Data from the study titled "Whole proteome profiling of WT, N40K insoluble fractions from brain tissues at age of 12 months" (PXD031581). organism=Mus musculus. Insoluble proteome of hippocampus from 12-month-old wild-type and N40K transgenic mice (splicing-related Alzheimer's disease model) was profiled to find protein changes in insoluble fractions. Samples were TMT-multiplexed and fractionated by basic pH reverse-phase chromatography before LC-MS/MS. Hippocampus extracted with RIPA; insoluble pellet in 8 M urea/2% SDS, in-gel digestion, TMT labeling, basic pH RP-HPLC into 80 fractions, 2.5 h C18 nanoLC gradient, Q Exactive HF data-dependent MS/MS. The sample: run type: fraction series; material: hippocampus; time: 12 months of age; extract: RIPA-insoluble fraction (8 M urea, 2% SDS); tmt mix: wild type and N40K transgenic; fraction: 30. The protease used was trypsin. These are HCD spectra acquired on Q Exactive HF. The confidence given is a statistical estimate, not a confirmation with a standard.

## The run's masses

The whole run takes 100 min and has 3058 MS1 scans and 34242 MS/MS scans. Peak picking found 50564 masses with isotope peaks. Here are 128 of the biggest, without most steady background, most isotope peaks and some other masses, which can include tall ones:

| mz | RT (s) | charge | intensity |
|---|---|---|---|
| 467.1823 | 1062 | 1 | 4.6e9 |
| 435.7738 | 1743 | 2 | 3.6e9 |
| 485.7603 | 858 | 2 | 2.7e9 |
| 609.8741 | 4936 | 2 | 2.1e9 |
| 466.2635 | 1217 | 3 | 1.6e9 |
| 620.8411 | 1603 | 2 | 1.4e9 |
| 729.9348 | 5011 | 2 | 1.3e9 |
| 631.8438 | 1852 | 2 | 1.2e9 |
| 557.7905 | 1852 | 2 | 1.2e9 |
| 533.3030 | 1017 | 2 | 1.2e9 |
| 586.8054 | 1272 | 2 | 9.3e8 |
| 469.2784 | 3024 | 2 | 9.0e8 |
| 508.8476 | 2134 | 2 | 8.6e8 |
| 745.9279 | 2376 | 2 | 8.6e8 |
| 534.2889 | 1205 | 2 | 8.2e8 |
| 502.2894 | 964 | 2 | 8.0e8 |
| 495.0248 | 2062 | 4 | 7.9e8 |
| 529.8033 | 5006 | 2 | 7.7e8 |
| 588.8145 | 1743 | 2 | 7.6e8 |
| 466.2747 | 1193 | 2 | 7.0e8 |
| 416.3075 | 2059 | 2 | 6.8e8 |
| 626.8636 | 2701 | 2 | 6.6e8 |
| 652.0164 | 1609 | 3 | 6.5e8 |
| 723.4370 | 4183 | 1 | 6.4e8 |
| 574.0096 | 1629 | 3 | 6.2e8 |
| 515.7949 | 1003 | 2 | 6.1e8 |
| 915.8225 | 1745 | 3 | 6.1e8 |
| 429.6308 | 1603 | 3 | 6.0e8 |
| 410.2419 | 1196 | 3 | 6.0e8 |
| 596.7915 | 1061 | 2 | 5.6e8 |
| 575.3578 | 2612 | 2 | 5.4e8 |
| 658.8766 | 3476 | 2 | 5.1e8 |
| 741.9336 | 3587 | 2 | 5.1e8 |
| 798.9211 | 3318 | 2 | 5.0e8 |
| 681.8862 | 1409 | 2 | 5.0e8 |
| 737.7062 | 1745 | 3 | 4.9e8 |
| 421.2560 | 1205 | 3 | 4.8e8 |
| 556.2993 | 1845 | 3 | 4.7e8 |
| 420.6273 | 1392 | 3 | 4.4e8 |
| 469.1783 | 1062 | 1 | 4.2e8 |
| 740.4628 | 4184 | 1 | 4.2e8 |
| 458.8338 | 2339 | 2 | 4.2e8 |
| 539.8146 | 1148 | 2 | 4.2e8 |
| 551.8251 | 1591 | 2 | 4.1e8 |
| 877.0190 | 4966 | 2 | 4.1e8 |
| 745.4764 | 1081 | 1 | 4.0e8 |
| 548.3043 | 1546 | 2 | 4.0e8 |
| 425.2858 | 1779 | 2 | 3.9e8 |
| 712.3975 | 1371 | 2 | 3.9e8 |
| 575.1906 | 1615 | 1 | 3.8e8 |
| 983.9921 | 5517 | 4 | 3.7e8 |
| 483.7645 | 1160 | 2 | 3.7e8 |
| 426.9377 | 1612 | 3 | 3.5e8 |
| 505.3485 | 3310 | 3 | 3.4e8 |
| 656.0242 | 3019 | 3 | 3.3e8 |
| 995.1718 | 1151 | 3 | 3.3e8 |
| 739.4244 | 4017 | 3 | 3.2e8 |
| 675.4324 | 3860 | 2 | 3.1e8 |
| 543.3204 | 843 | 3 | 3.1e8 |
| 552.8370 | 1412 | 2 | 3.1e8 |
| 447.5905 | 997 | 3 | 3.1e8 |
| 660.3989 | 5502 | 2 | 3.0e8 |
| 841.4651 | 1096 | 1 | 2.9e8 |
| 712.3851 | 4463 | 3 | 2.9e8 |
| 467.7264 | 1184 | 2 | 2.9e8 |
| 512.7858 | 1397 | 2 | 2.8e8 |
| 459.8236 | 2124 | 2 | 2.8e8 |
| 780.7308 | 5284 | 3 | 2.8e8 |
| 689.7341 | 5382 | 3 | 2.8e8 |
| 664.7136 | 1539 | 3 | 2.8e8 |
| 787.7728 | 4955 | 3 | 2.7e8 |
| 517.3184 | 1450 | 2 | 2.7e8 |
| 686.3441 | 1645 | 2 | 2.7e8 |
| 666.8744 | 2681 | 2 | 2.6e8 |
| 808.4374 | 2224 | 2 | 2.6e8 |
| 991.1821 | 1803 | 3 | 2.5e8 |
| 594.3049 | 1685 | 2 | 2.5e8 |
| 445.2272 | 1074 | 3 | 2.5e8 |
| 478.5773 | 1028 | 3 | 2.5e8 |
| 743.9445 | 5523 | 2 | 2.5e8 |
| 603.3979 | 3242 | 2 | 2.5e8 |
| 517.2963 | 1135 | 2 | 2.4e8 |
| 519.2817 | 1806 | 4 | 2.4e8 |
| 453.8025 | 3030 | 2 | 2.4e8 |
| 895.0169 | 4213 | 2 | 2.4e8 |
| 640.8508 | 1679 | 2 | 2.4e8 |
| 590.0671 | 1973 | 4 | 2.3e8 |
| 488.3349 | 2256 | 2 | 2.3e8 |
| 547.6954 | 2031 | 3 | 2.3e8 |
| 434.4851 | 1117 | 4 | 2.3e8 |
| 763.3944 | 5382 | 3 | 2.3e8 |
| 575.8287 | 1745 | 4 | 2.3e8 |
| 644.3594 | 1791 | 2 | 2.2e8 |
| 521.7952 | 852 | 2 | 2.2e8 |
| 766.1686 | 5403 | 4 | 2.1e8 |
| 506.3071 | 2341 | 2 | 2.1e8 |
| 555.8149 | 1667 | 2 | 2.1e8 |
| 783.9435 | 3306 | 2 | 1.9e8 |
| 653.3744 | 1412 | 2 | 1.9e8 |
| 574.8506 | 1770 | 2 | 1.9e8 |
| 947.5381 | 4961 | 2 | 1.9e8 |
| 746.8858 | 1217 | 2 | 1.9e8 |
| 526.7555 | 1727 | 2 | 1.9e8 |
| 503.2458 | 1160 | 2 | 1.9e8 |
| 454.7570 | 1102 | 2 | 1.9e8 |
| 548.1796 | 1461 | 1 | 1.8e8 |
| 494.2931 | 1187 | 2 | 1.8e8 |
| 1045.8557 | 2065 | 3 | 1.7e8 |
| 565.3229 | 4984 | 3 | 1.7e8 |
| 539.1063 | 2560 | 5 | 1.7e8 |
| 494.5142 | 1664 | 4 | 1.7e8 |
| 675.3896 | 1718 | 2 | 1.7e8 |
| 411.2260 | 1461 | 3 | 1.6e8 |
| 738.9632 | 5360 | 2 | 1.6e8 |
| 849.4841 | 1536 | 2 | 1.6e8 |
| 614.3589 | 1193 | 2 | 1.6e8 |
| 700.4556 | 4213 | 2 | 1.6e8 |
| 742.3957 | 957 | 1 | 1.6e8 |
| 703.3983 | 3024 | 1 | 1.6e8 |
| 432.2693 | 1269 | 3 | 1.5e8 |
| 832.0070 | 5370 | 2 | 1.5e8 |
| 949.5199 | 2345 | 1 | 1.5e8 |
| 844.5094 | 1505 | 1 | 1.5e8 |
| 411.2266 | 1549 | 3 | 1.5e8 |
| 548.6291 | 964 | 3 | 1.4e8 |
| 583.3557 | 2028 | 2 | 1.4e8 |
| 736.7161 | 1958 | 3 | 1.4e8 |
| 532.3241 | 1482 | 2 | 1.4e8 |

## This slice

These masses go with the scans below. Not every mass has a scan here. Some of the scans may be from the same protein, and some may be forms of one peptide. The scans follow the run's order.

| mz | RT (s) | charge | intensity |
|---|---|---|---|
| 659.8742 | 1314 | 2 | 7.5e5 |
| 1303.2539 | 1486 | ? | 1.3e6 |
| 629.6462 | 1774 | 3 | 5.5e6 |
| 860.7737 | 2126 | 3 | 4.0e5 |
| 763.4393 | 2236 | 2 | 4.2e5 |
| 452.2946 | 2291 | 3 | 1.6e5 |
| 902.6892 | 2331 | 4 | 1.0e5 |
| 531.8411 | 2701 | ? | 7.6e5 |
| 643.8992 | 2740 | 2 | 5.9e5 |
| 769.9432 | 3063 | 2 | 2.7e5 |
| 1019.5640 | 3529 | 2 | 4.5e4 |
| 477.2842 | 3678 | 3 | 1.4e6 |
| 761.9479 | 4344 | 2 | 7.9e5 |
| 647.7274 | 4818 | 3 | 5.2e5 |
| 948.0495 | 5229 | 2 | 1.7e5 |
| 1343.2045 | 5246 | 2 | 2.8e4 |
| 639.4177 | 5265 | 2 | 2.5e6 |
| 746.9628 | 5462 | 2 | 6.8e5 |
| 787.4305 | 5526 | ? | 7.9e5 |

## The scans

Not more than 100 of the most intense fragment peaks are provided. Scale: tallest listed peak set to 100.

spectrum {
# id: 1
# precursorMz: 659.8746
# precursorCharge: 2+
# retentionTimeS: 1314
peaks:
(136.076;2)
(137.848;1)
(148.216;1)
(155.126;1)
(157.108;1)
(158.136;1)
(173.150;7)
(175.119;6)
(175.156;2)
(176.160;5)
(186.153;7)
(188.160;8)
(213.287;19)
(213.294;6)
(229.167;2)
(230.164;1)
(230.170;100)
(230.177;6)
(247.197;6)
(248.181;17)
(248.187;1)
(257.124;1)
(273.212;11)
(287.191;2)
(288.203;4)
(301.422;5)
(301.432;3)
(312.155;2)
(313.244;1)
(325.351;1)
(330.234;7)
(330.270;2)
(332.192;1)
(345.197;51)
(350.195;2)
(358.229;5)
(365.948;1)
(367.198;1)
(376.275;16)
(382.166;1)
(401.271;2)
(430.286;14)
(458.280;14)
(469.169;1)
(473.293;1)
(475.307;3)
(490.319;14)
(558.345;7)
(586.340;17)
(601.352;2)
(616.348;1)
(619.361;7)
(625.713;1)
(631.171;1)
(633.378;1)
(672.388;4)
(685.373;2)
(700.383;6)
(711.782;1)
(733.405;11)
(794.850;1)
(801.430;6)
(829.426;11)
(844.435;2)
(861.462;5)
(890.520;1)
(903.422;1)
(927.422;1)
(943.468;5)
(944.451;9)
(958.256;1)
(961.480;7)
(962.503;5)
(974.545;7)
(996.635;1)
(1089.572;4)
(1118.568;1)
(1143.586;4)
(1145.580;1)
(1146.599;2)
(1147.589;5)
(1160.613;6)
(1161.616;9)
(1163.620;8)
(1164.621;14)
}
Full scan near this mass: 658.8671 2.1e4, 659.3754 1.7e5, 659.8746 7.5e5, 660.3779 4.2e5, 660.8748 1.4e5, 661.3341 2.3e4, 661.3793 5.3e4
Identified fragments: y1 +K(+229.16) (376.275), y2 +N (490.319), y3 +E (619.361), y4 +N (733.405), y5 +Q (861.462), y6 +L (974.545), b1 +(+229.16)-D (345.197), b2 +L (458.280), b3 +Q (586.340), b4 +N (700.383), b5 +E (829.426), b6 +N (943.468), y2-NH3 (473.293), y3-H2O (601.352), y5-NH3 (844.435), a2 (430.286), a3 (558.345), a4 (672.388), a5 (801.430), intact tag (230.170)
Putative peptide: (+229.16)-DLQNENK(+229.16) - very high

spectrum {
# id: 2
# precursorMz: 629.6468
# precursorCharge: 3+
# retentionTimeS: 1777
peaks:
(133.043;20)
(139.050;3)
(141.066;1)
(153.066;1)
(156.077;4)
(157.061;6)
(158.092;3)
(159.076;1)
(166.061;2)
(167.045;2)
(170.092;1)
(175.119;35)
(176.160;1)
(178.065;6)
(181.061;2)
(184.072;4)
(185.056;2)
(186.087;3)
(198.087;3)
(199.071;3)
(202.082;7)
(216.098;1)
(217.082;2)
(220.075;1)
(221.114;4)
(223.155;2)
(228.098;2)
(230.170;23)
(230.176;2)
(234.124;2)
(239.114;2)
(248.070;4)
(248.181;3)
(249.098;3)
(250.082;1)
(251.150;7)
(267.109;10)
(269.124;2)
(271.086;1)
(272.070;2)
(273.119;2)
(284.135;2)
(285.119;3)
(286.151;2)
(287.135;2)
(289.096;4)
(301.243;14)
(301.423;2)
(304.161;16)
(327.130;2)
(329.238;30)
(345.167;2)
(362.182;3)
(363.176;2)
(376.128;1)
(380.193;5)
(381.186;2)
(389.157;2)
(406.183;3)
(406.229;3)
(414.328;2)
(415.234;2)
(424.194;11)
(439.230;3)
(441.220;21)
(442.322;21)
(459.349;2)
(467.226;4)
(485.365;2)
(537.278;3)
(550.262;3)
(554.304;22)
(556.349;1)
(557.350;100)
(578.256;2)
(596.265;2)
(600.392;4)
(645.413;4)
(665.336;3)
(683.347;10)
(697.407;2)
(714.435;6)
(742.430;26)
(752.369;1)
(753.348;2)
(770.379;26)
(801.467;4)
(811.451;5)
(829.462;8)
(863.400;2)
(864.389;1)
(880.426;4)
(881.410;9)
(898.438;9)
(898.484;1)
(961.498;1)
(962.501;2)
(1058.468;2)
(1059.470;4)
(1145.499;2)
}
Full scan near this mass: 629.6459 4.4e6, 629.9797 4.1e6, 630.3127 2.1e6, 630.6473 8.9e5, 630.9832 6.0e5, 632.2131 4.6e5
Identified fragments: y1 +R (175.119), y2 +E (304.161), y3 +H (441.220), y3(2+) (221.114), y4 +L (554.304), y5 +E (683.347), y6 +S (770.379), y7 +Q (898.438), y8 +C(+57.02) (1058.468), y9 +S (1145.499), b1 +(+229.16)-V (329.238), b2 +L (442.322), b3 +D (557.350), b5 +AN (742.430), b6 +S (829.462), y1-NH3 (158.092), y2-H2O (286.151), y2-NH3 (287.135), y3-NH3 (424.194), y4-NH3 (537.278), y5-H2O (665.336), y6-H2O (752.369), y6-NH3 (753.348), y7-H2O (880.426), y7-NH3 (881.410), b6-H2O (811.451), a1 (301.243), a2 (414.328), a5 (714.435), a6 (801.467), internal NS-H2O (184.072), internal AN (186.087), internal QS-H2O (198.087), internal SE-H2O (199.071), internal NS (202.082), internal QS (216.098), internal SE (217.082), internal SC(+57.02)-CO (220.075), internal LH-CO (223.155), internal HE-CO (239.114), internal SC(+57.02) (248.070), internal HE-H2O (249.098), internal LH (251.150), internal HE (267.109), internal ANS (273.119), internal C(+57.02)Q (289.096), internal ELH-H2O (362.182), internal SC(+57.02)Q (376.128), internal ELH (380.193), internal SELH (467.226), imm(C(cam)) (133.043), intact tag (230.170)
Putative peptide: (+229.16)-VLDANSC(+57.02)QSELHER - very high

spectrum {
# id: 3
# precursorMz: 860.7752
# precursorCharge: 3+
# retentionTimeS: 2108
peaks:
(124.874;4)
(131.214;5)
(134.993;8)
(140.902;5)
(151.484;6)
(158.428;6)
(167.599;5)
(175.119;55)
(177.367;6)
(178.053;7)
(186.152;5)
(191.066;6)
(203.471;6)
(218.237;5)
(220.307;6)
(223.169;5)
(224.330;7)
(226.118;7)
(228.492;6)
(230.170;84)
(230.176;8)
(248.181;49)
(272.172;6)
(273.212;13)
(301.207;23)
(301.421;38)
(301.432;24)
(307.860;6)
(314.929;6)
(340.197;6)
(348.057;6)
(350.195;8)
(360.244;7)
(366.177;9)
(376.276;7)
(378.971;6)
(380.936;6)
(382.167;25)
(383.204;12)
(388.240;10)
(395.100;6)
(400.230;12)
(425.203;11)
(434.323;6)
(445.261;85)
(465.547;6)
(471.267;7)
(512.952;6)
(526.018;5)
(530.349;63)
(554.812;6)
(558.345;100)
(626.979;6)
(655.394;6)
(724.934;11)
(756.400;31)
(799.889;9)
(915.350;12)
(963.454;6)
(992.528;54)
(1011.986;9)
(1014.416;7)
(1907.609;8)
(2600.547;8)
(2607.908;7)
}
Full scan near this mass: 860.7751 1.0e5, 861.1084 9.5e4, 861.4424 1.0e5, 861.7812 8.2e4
Identified fragments: y1 +R (175.119), y3 +PQ (400.230), y4 +A (471.267), y7 +PST (756.400), y10(2+) +VPR (554.812), y14(2+) (799.889), y17(2+) +PTE (963.454), y18(2+) +P (1011.986), b1 +(+229.16)-A (301.207), b2 +S (388.240), b3 +G (445.261), b4 +L (558.345), b5 +P (655.394), y3-NH3 (383.204), y9-NH3 (992.528), a1 (273.212), a2 (360.244), a4 (530.349), internal PQ (226.118), internal PPTE (425.203), intact tag (230.170)
Putative peptide: (+229.16)-ASGLPPTESNC(+57.02)EVPRPSTAPQR - very high

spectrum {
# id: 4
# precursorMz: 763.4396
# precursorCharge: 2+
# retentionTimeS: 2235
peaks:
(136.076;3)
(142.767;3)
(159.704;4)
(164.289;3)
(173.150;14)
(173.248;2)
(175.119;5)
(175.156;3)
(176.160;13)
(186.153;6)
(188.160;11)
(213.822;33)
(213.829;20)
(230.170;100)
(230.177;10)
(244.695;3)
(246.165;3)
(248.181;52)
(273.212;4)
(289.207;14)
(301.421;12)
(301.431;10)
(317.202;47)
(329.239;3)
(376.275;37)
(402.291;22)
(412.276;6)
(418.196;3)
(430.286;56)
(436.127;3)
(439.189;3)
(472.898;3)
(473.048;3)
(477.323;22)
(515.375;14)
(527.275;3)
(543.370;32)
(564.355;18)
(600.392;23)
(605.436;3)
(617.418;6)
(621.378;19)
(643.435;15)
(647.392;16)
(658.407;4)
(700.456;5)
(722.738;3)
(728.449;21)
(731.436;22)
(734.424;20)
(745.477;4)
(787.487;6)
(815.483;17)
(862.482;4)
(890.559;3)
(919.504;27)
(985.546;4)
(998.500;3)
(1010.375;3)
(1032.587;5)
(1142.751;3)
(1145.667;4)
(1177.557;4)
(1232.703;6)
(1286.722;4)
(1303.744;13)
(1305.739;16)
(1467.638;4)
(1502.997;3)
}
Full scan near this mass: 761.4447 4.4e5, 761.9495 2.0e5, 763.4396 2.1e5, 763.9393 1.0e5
Identified fragments: y1 +K(+229.16) (376.275), y2 +T (477.323), y3 +S (564.355), b1 +(+229.16)-S (317.202), b2 +L (430.286), b3 +L (543.370), b4 +G (600.392), b5 +Q (728.449), b6 +S (815.483), y4-CH4SO (647.392), y5-CH4SO (734.424), y6-CH4SO (862.482), y7-CH4SO (919.504), y8-CH4SO (1032.587), y9-CH4SO (1145.667), b2-H2O (412.276), b8-CH4SO (985.546), a1 (289.207), a2 (402.291), a3 (515.375), a5 (700.456), a6 (787.487), parent-CH4SO(2+) (731.436), intact tag (230.170)
Putative peptide: (+229.16)-SLLGQSM(+15.99)STK(+229.16) - very high

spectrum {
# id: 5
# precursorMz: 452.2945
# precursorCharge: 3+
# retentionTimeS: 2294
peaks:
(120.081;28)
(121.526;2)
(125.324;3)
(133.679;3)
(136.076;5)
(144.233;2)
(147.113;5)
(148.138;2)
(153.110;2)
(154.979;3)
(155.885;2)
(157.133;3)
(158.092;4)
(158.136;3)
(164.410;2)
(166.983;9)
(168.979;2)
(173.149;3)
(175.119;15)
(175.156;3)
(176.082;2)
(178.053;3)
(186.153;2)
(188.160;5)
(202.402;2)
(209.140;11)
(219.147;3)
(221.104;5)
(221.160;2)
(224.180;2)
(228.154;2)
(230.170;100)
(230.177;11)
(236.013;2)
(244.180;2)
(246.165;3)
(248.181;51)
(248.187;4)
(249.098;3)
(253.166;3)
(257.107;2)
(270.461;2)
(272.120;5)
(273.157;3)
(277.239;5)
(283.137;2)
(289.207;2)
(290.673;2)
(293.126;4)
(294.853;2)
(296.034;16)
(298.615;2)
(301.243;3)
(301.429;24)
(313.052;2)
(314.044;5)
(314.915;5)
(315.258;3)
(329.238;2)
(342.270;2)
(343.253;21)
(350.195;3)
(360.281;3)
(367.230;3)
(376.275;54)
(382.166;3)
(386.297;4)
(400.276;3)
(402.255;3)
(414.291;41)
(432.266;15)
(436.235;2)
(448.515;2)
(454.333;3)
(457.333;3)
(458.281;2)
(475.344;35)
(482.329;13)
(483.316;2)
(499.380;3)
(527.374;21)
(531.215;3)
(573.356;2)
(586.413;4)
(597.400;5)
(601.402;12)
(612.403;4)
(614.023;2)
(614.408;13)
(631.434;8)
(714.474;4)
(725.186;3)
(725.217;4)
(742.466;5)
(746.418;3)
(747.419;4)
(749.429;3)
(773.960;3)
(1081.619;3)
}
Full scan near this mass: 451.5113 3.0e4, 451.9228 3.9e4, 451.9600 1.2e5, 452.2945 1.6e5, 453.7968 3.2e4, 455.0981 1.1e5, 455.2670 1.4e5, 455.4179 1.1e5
Identified fragments: y1 +K(+229.16) (376.275), y2 +V (475.344), y3 +H (612.403), b1 +(+229.16)-L (343.253), b2 +A (414.291), b3 +L (527.374), b4 +S (614.408), b5 +Q (742.466), y2-H2O (457.333), a1 (315.258), a2 (386.297), a3 (499.380), a4 (586.413), a5 (714.474), intact tag (230.170)
Putative peptide: (+229.16)-LALSQHVK(+229.16) isolated at M+1 - very high

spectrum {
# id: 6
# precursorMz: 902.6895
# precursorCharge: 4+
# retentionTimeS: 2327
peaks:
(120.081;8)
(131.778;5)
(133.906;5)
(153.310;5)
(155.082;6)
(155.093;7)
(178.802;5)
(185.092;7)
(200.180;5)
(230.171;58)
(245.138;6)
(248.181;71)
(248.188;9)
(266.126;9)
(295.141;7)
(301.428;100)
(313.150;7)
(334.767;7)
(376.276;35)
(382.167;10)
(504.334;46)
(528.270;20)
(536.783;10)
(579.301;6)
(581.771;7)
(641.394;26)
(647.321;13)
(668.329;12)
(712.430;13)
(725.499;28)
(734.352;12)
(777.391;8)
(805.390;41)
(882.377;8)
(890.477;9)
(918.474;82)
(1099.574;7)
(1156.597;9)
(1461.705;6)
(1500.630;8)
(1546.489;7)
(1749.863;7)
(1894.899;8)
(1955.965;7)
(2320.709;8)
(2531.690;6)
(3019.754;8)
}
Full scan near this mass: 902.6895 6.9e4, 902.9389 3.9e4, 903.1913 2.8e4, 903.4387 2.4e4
Identified fragments: y1 +K(+229.16) (376.276), y2 +Q (504.334), y3 +H (641.394), y4 +A (712.430), y8 (1099.574), y9 +G (1156.597), b4 (647.321), b5 +S (734.352), b6 +A (805.390), b7 +L (918.474), b8(2+) +H (528.270), a6 (777.391), a7 (890.477), internal PSQ-H2O (295.141), internal PSQ (313.150), imm(F) (120.081), intact tag (230.171)
Putative peptide: (+229.16)-TNSDSALHQSTMTPSQAESFTGGSQDAHQK(+229.16) isolated at M+1 - high

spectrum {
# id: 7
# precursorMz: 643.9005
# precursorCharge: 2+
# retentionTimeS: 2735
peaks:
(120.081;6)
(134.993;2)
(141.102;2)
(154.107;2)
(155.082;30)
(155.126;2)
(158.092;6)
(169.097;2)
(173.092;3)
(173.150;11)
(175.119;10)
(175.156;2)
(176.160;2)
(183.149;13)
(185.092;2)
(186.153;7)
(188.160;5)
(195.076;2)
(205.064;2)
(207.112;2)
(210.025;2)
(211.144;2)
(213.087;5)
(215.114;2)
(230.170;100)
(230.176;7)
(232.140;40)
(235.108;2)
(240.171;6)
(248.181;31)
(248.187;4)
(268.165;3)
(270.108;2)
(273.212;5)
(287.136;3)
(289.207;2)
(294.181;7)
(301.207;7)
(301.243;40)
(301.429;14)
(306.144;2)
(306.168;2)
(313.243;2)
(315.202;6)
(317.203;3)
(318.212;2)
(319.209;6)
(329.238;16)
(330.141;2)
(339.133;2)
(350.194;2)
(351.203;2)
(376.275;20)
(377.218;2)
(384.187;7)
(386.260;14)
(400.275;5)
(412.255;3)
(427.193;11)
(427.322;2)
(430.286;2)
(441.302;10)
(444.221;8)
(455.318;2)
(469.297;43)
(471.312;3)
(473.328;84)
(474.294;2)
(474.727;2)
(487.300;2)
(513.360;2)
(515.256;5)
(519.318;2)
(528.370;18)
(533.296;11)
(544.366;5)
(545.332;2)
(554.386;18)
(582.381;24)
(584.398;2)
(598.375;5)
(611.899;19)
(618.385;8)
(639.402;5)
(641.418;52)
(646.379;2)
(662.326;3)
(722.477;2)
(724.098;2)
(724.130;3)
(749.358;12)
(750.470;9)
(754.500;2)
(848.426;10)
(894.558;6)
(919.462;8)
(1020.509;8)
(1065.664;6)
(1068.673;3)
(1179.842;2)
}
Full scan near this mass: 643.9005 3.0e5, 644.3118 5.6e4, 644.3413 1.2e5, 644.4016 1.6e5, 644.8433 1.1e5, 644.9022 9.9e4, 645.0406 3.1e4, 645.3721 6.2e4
Identified fragments: y1 +K(+229.16) (376.275), y2 +P (473.328), y3 +A (544.366), y4 +P (641.418), y5 +I (754.500), b1 +(+229.16)-V (329.238), b2 +G (386.260), b3 +M(+15.99) (533.296), b4 +I (646.379), y2-H2O (455.318), y7-CH4SO (894.558), b3-CH4SO (469.297), b4-CH4SO (582.381), b6-CH4SO (750.470), a1 (301.243), a4 (618.385), parent-CH4SO(2+) (611.899), intact tag (230.170)
Putative peptide: (+229.16)-VGM(+15.99)IPAPK(+229.16) - very high

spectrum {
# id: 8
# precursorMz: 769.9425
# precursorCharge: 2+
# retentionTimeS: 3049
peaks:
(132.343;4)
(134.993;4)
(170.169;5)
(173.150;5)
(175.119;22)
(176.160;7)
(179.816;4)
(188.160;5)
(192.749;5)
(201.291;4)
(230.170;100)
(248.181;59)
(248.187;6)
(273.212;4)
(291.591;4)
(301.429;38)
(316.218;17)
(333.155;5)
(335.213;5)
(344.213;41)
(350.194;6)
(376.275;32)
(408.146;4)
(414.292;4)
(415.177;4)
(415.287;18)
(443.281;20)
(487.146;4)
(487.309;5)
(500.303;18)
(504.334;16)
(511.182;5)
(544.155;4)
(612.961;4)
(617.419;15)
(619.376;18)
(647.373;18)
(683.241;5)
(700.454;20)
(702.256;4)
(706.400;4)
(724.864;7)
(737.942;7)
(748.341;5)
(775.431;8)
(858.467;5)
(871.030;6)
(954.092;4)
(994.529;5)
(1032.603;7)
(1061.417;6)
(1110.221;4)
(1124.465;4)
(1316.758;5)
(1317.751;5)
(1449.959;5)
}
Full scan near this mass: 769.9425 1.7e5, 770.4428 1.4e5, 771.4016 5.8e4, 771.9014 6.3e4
Identified fragments: y1 +K(+229.16) (376.275), y2 +Q (504.334), y3 +L (617.419), b1 +(+229.16)-N (344.213), b2 +V (443.281), b3 +G (500.303), b4 +F (647.373), b5 +Q (775.431), y2-NH3 (487.309), y4-CH4SO (700.454), y7-CH4SO (1032.603), b6-CH4SO (858.467), a1 (316.218), a2 (415.287), a4 (619.376), parent-CH4SO(2+) (737.942), internal GFQ (333.155), intact tag (230.170)
Putative peptide: (+229.16)-NVGFQM(+15.99)LQK(+229.16) - very high

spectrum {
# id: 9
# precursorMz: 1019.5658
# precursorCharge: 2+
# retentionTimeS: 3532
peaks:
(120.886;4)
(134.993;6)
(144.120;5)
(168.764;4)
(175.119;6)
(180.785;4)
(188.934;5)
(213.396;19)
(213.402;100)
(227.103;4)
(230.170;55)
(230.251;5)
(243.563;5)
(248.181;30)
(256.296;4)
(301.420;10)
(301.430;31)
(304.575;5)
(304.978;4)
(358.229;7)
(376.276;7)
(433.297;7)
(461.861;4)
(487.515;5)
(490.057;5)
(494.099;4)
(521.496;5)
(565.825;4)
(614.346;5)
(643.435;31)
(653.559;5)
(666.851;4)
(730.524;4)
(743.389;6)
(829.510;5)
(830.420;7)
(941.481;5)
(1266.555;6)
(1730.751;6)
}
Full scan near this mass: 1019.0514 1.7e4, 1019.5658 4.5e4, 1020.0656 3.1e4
Identified fragments: y1 +K(+229.16) (376.276), y2 +G (433.297), y4 +PL (643.435), b1 +(+229.16)-Q (358.229), b3 +QQ (614.346), b4 +E (743.389), b5 +S (830.420), intact tag (230.170)
Putative peptide: (+229.16)-QQQESPEPELPLGK(+229.16) - very high

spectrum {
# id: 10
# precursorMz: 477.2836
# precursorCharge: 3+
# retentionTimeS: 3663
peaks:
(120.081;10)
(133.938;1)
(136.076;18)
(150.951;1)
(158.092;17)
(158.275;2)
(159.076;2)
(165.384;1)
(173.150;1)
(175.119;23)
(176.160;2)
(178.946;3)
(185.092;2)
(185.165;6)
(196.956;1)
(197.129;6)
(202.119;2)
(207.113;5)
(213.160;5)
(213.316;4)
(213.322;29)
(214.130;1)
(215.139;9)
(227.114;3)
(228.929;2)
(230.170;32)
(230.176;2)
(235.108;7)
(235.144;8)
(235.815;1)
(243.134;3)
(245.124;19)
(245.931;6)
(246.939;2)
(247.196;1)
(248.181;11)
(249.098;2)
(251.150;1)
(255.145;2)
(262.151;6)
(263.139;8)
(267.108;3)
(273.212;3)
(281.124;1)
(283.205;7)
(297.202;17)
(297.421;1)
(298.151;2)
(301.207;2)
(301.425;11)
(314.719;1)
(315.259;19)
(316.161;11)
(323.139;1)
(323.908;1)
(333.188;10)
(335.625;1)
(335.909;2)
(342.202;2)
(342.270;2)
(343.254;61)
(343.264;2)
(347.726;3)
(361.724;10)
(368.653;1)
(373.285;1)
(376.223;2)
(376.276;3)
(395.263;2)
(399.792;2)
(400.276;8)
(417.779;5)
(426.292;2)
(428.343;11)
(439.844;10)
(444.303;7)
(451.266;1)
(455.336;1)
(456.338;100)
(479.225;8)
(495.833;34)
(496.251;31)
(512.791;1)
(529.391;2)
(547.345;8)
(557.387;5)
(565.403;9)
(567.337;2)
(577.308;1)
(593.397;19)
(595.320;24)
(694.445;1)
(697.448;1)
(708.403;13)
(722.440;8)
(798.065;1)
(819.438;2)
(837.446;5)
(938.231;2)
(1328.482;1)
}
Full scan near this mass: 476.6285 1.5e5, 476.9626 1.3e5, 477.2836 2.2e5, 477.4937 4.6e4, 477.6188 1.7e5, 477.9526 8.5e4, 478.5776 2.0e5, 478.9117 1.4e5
Identified fragments: y1 +R (175.119), y2 +S (262.151), y3 +A (333.188), y4 +Y (496.251), y5 +V (595.320), y6 +L (708.403), y7 +E (837.446), b1 +(+229.16)-L (343.254), b2 +L (456.338), b3 +H (593.397), b3(2+) (297.202), b4 +E (722.440), b4(2+) (361.724), y1-NH3 (158.092), y2-NH3 (245.124), y3-NH3 (316.161), y4-NH3 (479.225), y5-H2O (577.308), y7-H2O (819.438), a1 (315.259), a2 (428.343), a3 (565.403), a4 (694.445), internal AS (159.076), internal LV-CO (185.165), internal YA-CO (207.113), internal LV (213.160), internal EL-CO (215.139), internal YA (235.108), internal VY-CO (235.144), internal EL (243.134), internal HE-H2O (249.098), internal LH (251.150), internal VY (263.139), internal HE (267.108), internal ELV (342.202), internal LVY (376.223), imm(Y) (136.076), intact tag (230.170)
Putative peptide: (+229.16)-LLHELVYASR - very high

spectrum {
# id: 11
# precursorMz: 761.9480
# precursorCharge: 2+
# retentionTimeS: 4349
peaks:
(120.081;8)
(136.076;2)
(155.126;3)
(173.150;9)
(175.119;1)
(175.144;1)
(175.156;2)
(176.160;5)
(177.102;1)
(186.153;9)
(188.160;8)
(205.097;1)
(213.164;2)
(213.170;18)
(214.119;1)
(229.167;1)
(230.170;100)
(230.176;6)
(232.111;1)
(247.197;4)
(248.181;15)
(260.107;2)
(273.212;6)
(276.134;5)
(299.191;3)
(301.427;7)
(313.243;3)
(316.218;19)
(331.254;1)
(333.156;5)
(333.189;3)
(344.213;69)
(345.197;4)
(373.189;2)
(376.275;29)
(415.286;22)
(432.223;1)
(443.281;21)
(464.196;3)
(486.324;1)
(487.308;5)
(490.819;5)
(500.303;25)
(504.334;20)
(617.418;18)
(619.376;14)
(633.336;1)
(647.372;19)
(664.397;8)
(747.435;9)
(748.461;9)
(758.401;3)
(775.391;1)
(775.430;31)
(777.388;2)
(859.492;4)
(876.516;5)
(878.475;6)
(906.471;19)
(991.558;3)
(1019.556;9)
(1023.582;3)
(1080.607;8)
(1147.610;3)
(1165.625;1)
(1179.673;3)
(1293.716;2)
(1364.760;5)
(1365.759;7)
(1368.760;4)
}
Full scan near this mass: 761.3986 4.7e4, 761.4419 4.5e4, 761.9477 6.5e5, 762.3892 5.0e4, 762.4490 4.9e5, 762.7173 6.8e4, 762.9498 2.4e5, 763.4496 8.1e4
Relative to scan 8, the neutral mass is about 15.99 Da lighter. Shared peaks include that scan's b1, b2, b3, b4, b5, y1, y2 and y3.
Identified fragments: y1 +K(+229.16) (376.275), y2 +Q (504.334), y3 +L (617.418), y4 +M (748.461), y5 +Q (876.516), y6 +F (1023.582), y7 +G (1080.607), y8 +V (1179.673), b1 +(+229.16)-N (344.213), b2 +V (443.281), b3 +G (500.303), b4 +F (647.372), b5 +Q (775.430), b6 +M (906.471), b7 +L (1019.556), b8 +Q (1147.610), y2-H2O (486.324), y2-NH3 (487.308), y5-NH3 (859.492), b5-NH3 (758.401), a1 (316.218), a2 (415.286), a4 (619.376), a5 (747.435), a6 (878.475), a7 (991.558), internal GF-CO (177.102), internal GF (205.097), internal QM-CO (232.111), internal QM (260.107), internal FQ (276.134), internal GFQ (333.156), internal QML (373.189), internal VGFQ (432.223), internal GFQM (464.196), imm(F) (120.081), intact tag (230.170)
Putative peptide: (+229.16)-NVGFQMLQK(+229.16) - very high

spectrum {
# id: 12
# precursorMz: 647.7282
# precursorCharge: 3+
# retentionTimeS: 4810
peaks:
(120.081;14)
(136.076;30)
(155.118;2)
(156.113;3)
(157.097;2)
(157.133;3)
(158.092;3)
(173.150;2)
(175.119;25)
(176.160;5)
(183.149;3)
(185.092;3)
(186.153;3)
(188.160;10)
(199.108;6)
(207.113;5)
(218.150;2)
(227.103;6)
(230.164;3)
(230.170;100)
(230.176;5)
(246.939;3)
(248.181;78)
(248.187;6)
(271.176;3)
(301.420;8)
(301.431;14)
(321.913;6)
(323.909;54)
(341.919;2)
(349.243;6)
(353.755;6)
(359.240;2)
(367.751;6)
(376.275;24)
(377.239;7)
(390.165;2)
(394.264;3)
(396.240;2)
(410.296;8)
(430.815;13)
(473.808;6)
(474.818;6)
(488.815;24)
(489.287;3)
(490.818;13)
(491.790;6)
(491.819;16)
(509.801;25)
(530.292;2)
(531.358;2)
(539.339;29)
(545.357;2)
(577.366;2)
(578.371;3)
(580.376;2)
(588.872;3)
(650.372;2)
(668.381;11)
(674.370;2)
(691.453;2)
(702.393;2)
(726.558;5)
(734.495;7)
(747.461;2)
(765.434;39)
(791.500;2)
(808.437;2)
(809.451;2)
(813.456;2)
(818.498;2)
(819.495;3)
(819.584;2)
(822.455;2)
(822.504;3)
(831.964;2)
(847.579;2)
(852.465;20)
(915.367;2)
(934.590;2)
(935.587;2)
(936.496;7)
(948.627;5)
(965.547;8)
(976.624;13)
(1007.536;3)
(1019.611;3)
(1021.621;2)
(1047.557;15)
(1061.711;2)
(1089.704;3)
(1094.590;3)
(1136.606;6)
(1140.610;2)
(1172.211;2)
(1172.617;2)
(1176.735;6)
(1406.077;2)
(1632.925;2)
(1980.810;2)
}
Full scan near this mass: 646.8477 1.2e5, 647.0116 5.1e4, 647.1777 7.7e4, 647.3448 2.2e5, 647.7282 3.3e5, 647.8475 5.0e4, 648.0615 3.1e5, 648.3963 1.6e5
Identified fragments: y1 +K(+229.16) (376.275), y2 +Y (539.339), y3 +E (668.381), y4 +P (765.434), y5 +S (852.465), y6 +I (965.547), y7 +E (1094.590), b1 +(+229.16)-F (377.239), b2 +K(+229.16) (734.495), b2(2+) (367.751), b3 +I (847.579), b4 +E (976.624), b4(2+) (488.815), b5 +I (1089.704), b5(2+) (545.357), b6 +S (1176.735), b6(2+) (588.872), y3-H2O (650.372), b2-NH3(2+) (359.240), a1 (349.243), a3 (819.584), a4 (948.627), a5 (1061.711), internal PEY (390.165), imm(F) (120.081), imm(Y) (136.076), intact tag (230.170)
Putative peptide: (+229.16)-FK(+229.16)IEISPEYK(+229.16) - very high

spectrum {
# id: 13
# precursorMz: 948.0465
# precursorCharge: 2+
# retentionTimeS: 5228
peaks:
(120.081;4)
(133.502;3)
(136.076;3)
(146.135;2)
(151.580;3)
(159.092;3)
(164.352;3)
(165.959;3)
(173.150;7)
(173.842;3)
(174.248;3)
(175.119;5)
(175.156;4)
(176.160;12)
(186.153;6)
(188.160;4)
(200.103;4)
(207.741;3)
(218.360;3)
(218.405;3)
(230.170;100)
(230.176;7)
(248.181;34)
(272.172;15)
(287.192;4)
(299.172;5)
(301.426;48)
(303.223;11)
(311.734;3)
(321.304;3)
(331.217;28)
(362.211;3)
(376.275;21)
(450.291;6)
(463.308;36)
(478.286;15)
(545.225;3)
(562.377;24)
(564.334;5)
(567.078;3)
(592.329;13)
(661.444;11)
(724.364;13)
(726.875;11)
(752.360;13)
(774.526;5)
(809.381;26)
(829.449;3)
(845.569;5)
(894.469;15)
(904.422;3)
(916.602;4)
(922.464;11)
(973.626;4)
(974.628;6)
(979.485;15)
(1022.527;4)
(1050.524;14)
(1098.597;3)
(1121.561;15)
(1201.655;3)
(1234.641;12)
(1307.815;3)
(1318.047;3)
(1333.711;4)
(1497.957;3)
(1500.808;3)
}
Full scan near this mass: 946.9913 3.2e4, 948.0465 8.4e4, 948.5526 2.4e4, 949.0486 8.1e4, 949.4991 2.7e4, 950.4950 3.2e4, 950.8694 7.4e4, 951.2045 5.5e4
Identified fragments: y1 +K(+229.16) (376.275), y2 +S (463.308), y3 +V (562.377), y4 +V (661.444), y5 +L (774.526), y6 +A (845.569), y7 +A (916.602), y8 +G (973.626), b1 +(+229.16)-T (331.217), b2 +F (478.286), b3 +N (592.329), b4 +C(+57.02) (752.360), b5 +G (809.381), b6 +I (922.464), b7 +G (979.485), b8 +A (1050.524), b9 +A (1121.561), b10 +L (1234.641), b11 +V (1333.711), a1 (303.223), a2 (450.291), a3 (564.334), a4 (724.364), a6 (894.469), a8 (1022.527), internal GAA (200.103), internal GIGA (299.172), imm(F) (120.081), intact tag (230.170)
Putative peptide: (+229.16)-TFNC(+57.02)GIGAALVVSK(+229.16) - very high

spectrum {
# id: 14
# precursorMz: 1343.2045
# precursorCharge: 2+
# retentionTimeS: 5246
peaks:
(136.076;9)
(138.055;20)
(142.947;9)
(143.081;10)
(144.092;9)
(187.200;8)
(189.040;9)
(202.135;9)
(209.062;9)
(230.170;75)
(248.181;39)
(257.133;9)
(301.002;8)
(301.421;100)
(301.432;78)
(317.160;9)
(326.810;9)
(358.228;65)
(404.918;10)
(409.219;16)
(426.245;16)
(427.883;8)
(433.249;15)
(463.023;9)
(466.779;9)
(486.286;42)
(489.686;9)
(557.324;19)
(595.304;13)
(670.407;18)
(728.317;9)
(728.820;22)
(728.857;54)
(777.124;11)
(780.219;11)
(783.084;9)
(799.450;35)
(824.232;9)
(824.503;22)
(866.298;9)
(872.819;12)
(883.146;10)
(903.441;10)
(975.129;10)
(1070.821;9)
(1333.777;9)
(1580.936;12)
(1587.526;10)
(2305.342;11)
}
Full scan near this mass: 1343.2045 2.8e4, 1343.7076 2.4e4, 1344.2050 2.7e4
Identified fragments: y4 (426.245), y8 (824.503), b1 +(+229.16)-Q (358.228), b2 +Q (486.286), b3 +A (557.324), b4 +I (670.407), b5 +E (799.450), y4-NH3 (409.219), imm(Y) (136.076), intact tag (230.170)
Putative peptide: (+229.16)-QQAIELTQEEPYSDIIATPGPR - high

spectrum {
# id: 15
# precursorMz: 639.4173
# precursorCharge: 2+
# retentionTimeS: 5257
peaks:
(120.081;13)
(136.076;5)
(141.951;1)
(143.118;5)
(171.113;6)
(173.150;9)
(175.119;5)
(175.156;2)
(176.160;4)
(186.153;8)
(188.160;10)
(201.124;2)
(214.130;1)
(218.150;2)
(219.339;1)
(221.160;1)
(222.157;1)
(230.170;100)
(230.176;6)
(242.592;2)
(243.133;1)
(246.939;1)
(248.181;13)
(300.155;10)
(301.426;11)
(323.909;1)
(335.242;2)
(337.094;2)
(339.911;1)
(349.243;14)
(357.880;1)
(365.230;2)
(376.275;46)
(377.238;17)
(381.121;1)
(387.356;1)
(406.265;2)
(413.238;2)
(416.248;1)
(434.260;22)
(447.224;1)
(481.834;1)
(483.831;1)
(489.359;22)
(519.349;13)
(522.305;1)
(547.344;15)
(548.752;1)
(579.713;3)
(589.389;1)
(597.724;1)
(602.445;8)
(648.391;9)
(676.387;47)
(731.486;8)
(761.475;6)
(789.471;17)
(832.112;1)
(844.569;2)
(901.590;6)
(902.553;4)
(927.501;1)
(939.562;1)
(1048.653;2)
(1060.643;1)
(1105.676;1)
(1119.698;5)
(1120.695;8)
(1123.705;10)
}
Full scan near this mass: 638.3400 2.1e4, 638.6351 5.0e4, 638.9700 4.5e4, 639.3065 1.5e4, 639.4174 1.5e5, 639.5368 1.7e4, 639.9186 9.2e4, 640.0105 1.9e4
Identified fragments: y1 +K(+229.16) (376.275), y2 +I (489.359), y3 +I (602.445), y4 +E (731.486), y5 +I (844.569), y6 +G (901.590), b1 +(+229.16)-F (377.238), b2 +G (434.260), b3 +I (547.344), b4 +E (676.387), b5 +I (789.471), b6 +I (902.553), b2-H2O (416.248), a1 (349.243), a2 (406.265), a3 (519.349), a4 (648.391), a5 (761.475), internal GI-CO (143.118), internal GI (171.113), internal IE (243.133), internal GIE (300.155), internal GIEI (413.238), imm(F) (120.081), intact tag (230.170)
Putative peptide: (+229.16)-FGIEIIK(+229.16) - very high

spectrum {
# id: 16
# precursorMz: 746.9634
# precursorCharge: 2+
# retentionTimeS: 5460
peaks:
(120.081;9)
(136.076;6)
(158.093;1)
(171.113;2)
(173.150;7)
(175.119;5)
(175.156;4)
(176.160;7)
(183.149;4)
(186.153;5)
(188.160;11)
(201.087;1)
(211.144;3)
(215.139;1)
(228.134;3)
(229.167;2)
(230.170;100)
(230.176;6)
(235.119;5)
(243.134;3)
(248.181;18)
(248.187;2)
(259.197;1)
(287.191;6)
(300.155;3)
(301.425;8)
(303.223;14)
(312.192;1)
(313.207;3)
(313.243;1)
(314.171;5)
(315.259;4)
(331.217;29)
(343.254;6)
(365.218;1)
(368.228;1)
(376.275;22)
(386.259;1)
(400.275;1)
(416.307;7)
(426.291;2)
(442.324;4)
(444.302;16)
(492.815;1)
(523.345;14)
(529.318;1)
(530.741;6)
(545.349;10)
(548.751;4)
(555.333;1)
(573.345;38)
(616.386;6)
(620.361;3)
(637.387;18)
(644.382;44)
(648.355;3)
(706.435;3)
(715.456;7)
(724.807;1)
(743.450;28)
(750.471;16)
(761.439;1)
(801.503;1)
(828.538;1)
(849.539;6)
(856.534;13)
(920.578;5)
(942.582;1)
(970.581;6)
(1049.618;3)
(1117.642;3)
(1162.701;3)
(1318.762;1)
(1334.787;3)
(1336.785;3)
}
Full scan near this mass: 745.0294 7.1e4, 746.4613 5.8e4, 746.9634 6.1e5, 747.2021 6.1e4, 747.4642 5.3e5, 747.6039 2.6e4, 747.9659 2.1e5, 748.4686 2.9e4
Identified fragments: y1 +K(+229.16) (376.275), y2 +F (523.345), y3 +N (637.387), y4 +L (750.471), y5 +V (849.539), y6 +A (920.578), y7 +E (1049.618), y8 +L (1162.701), b1 +(+229.16)-T (331.217), b2 +L (444.302), b3 +E (573.345), b4 +A (644.382), b5 +V (743.450), b6 +L (856.534), b7 +N (970.581), b8 +F (1117.642), y3-NH3 (620.361), b2-H2O (426.291), b3-H2O (555.333), a1 (303.223), a2 (416.307), a3 (545.349), a4 (616.386), a5 (715.456), a6 (828.538), a7 (942.582), internal AV (171.113), internal EA (201.087), internal LE-CO (215.139), internal LN (228.134), internal LE (243.134), internal EAV (300.155), internal LEA (314.171), imm(F) (120.081), intact tag (230.170)
Putative peptide: (+229.16)-TLEAVLNFK(+229.16) - very high

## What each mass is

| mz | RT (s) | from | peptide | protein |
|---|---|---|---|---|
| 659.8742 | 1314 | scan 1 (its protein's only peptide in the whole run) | (+229.16)-DLQNENK(+229.16) | Luzp2 (rests on one peptide) |
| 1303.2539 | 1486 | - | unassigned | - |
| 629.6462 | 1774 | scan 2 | (+229.16)-VLDANSC(+57.02)QSELHER | Mark2 |
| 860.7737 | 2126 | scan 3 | (+229.16)-ASGLPPTESNC(+57.02)EVPRPSTAPQR | Mark2 |
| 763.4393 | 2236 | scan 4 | (+229.16)-SLLGQSM(+15.99)STK(+229.16) | Trappc9 |
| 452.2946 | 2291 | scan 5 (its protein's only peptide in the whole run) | (+229.16)-LALSQHVK(+229.16) isolated at M+1 | Ltn1 (rests on one peptide) |
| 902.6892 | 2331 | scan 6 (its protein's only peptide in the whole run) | (+229.16)-TNSDSALHQSTMTPSQAESFTGGSQDAHQK(+229.16) isolated at M+1 | Crtc1 (rests on one peptide) |
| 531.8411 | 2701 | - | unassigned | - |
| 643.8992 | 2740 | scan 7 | (+229.16)-VGM(+15.99)IPAPK(+229.16) | Sugp2 |
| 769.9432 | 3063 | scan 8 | (+229.16)-NVGFQM(+15.99)LQK(+229.16) | Sugp2 |
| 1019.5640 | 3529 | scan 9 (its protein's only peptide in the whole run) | (+229.16)-QQQESPEPELPLGK(+229.16) | Ivl (rests on one peptide) |
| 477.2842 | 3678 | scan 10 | (+229.16)-LLHELVYASR | Trappc9 |
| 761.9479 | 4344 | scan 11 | (+229.16)-NVGFQMLQK(+229.16) | Sugp2 |
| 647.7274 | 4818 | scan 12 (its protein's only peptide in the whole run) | (+229.16)-FK(+229.16)IEISPEYK(+229.16) | Vascular cell adhesion protein 1 (Q544V4) (rests on one peptide) |
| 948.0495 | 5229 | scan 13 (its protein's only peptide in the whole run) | (+229.16)-TFNC(+57.02)GIGAALVVSK(+229.16) | Gart (rests on one peptide) |
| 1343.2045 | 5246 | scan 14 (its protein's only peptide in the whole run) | (+229.16)-QQAIELTQEEPYSDIIATPGPR | Rad21 (rests on one peptide) |
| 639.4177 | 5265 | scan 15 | (+229.16)-FGIEIIK(+229.16) | Sugp2 |
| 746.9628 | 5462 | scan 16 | (+229.16)-TLEAVLNFK(+229.16) | Trappc9 |
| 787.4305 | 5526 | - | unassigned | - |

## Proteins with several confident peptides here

- Scans 2 and 3: 2 peptides of Serine/threonine-protein kinase MARK2 (Mark2, Q05512). These scans cover residues 540-561 and 705-718 of its 776 residues.
- Scans 4, 10 and 16: 3 peptides of Trafficking protein particle complex subunit 9 (Trappc9, Q3U0M1). These scans cover residues 463-472, 559-568 and 853-861 of its 1148 residues.
- Scans 7, 8, 11 and 15: 3 peptides of SURP and G-patch domain-containing protein 2 (Sugp2, Q8CH09). These scans cover residues 318-324, 945-952 and 998-1006 of its 1067 residues.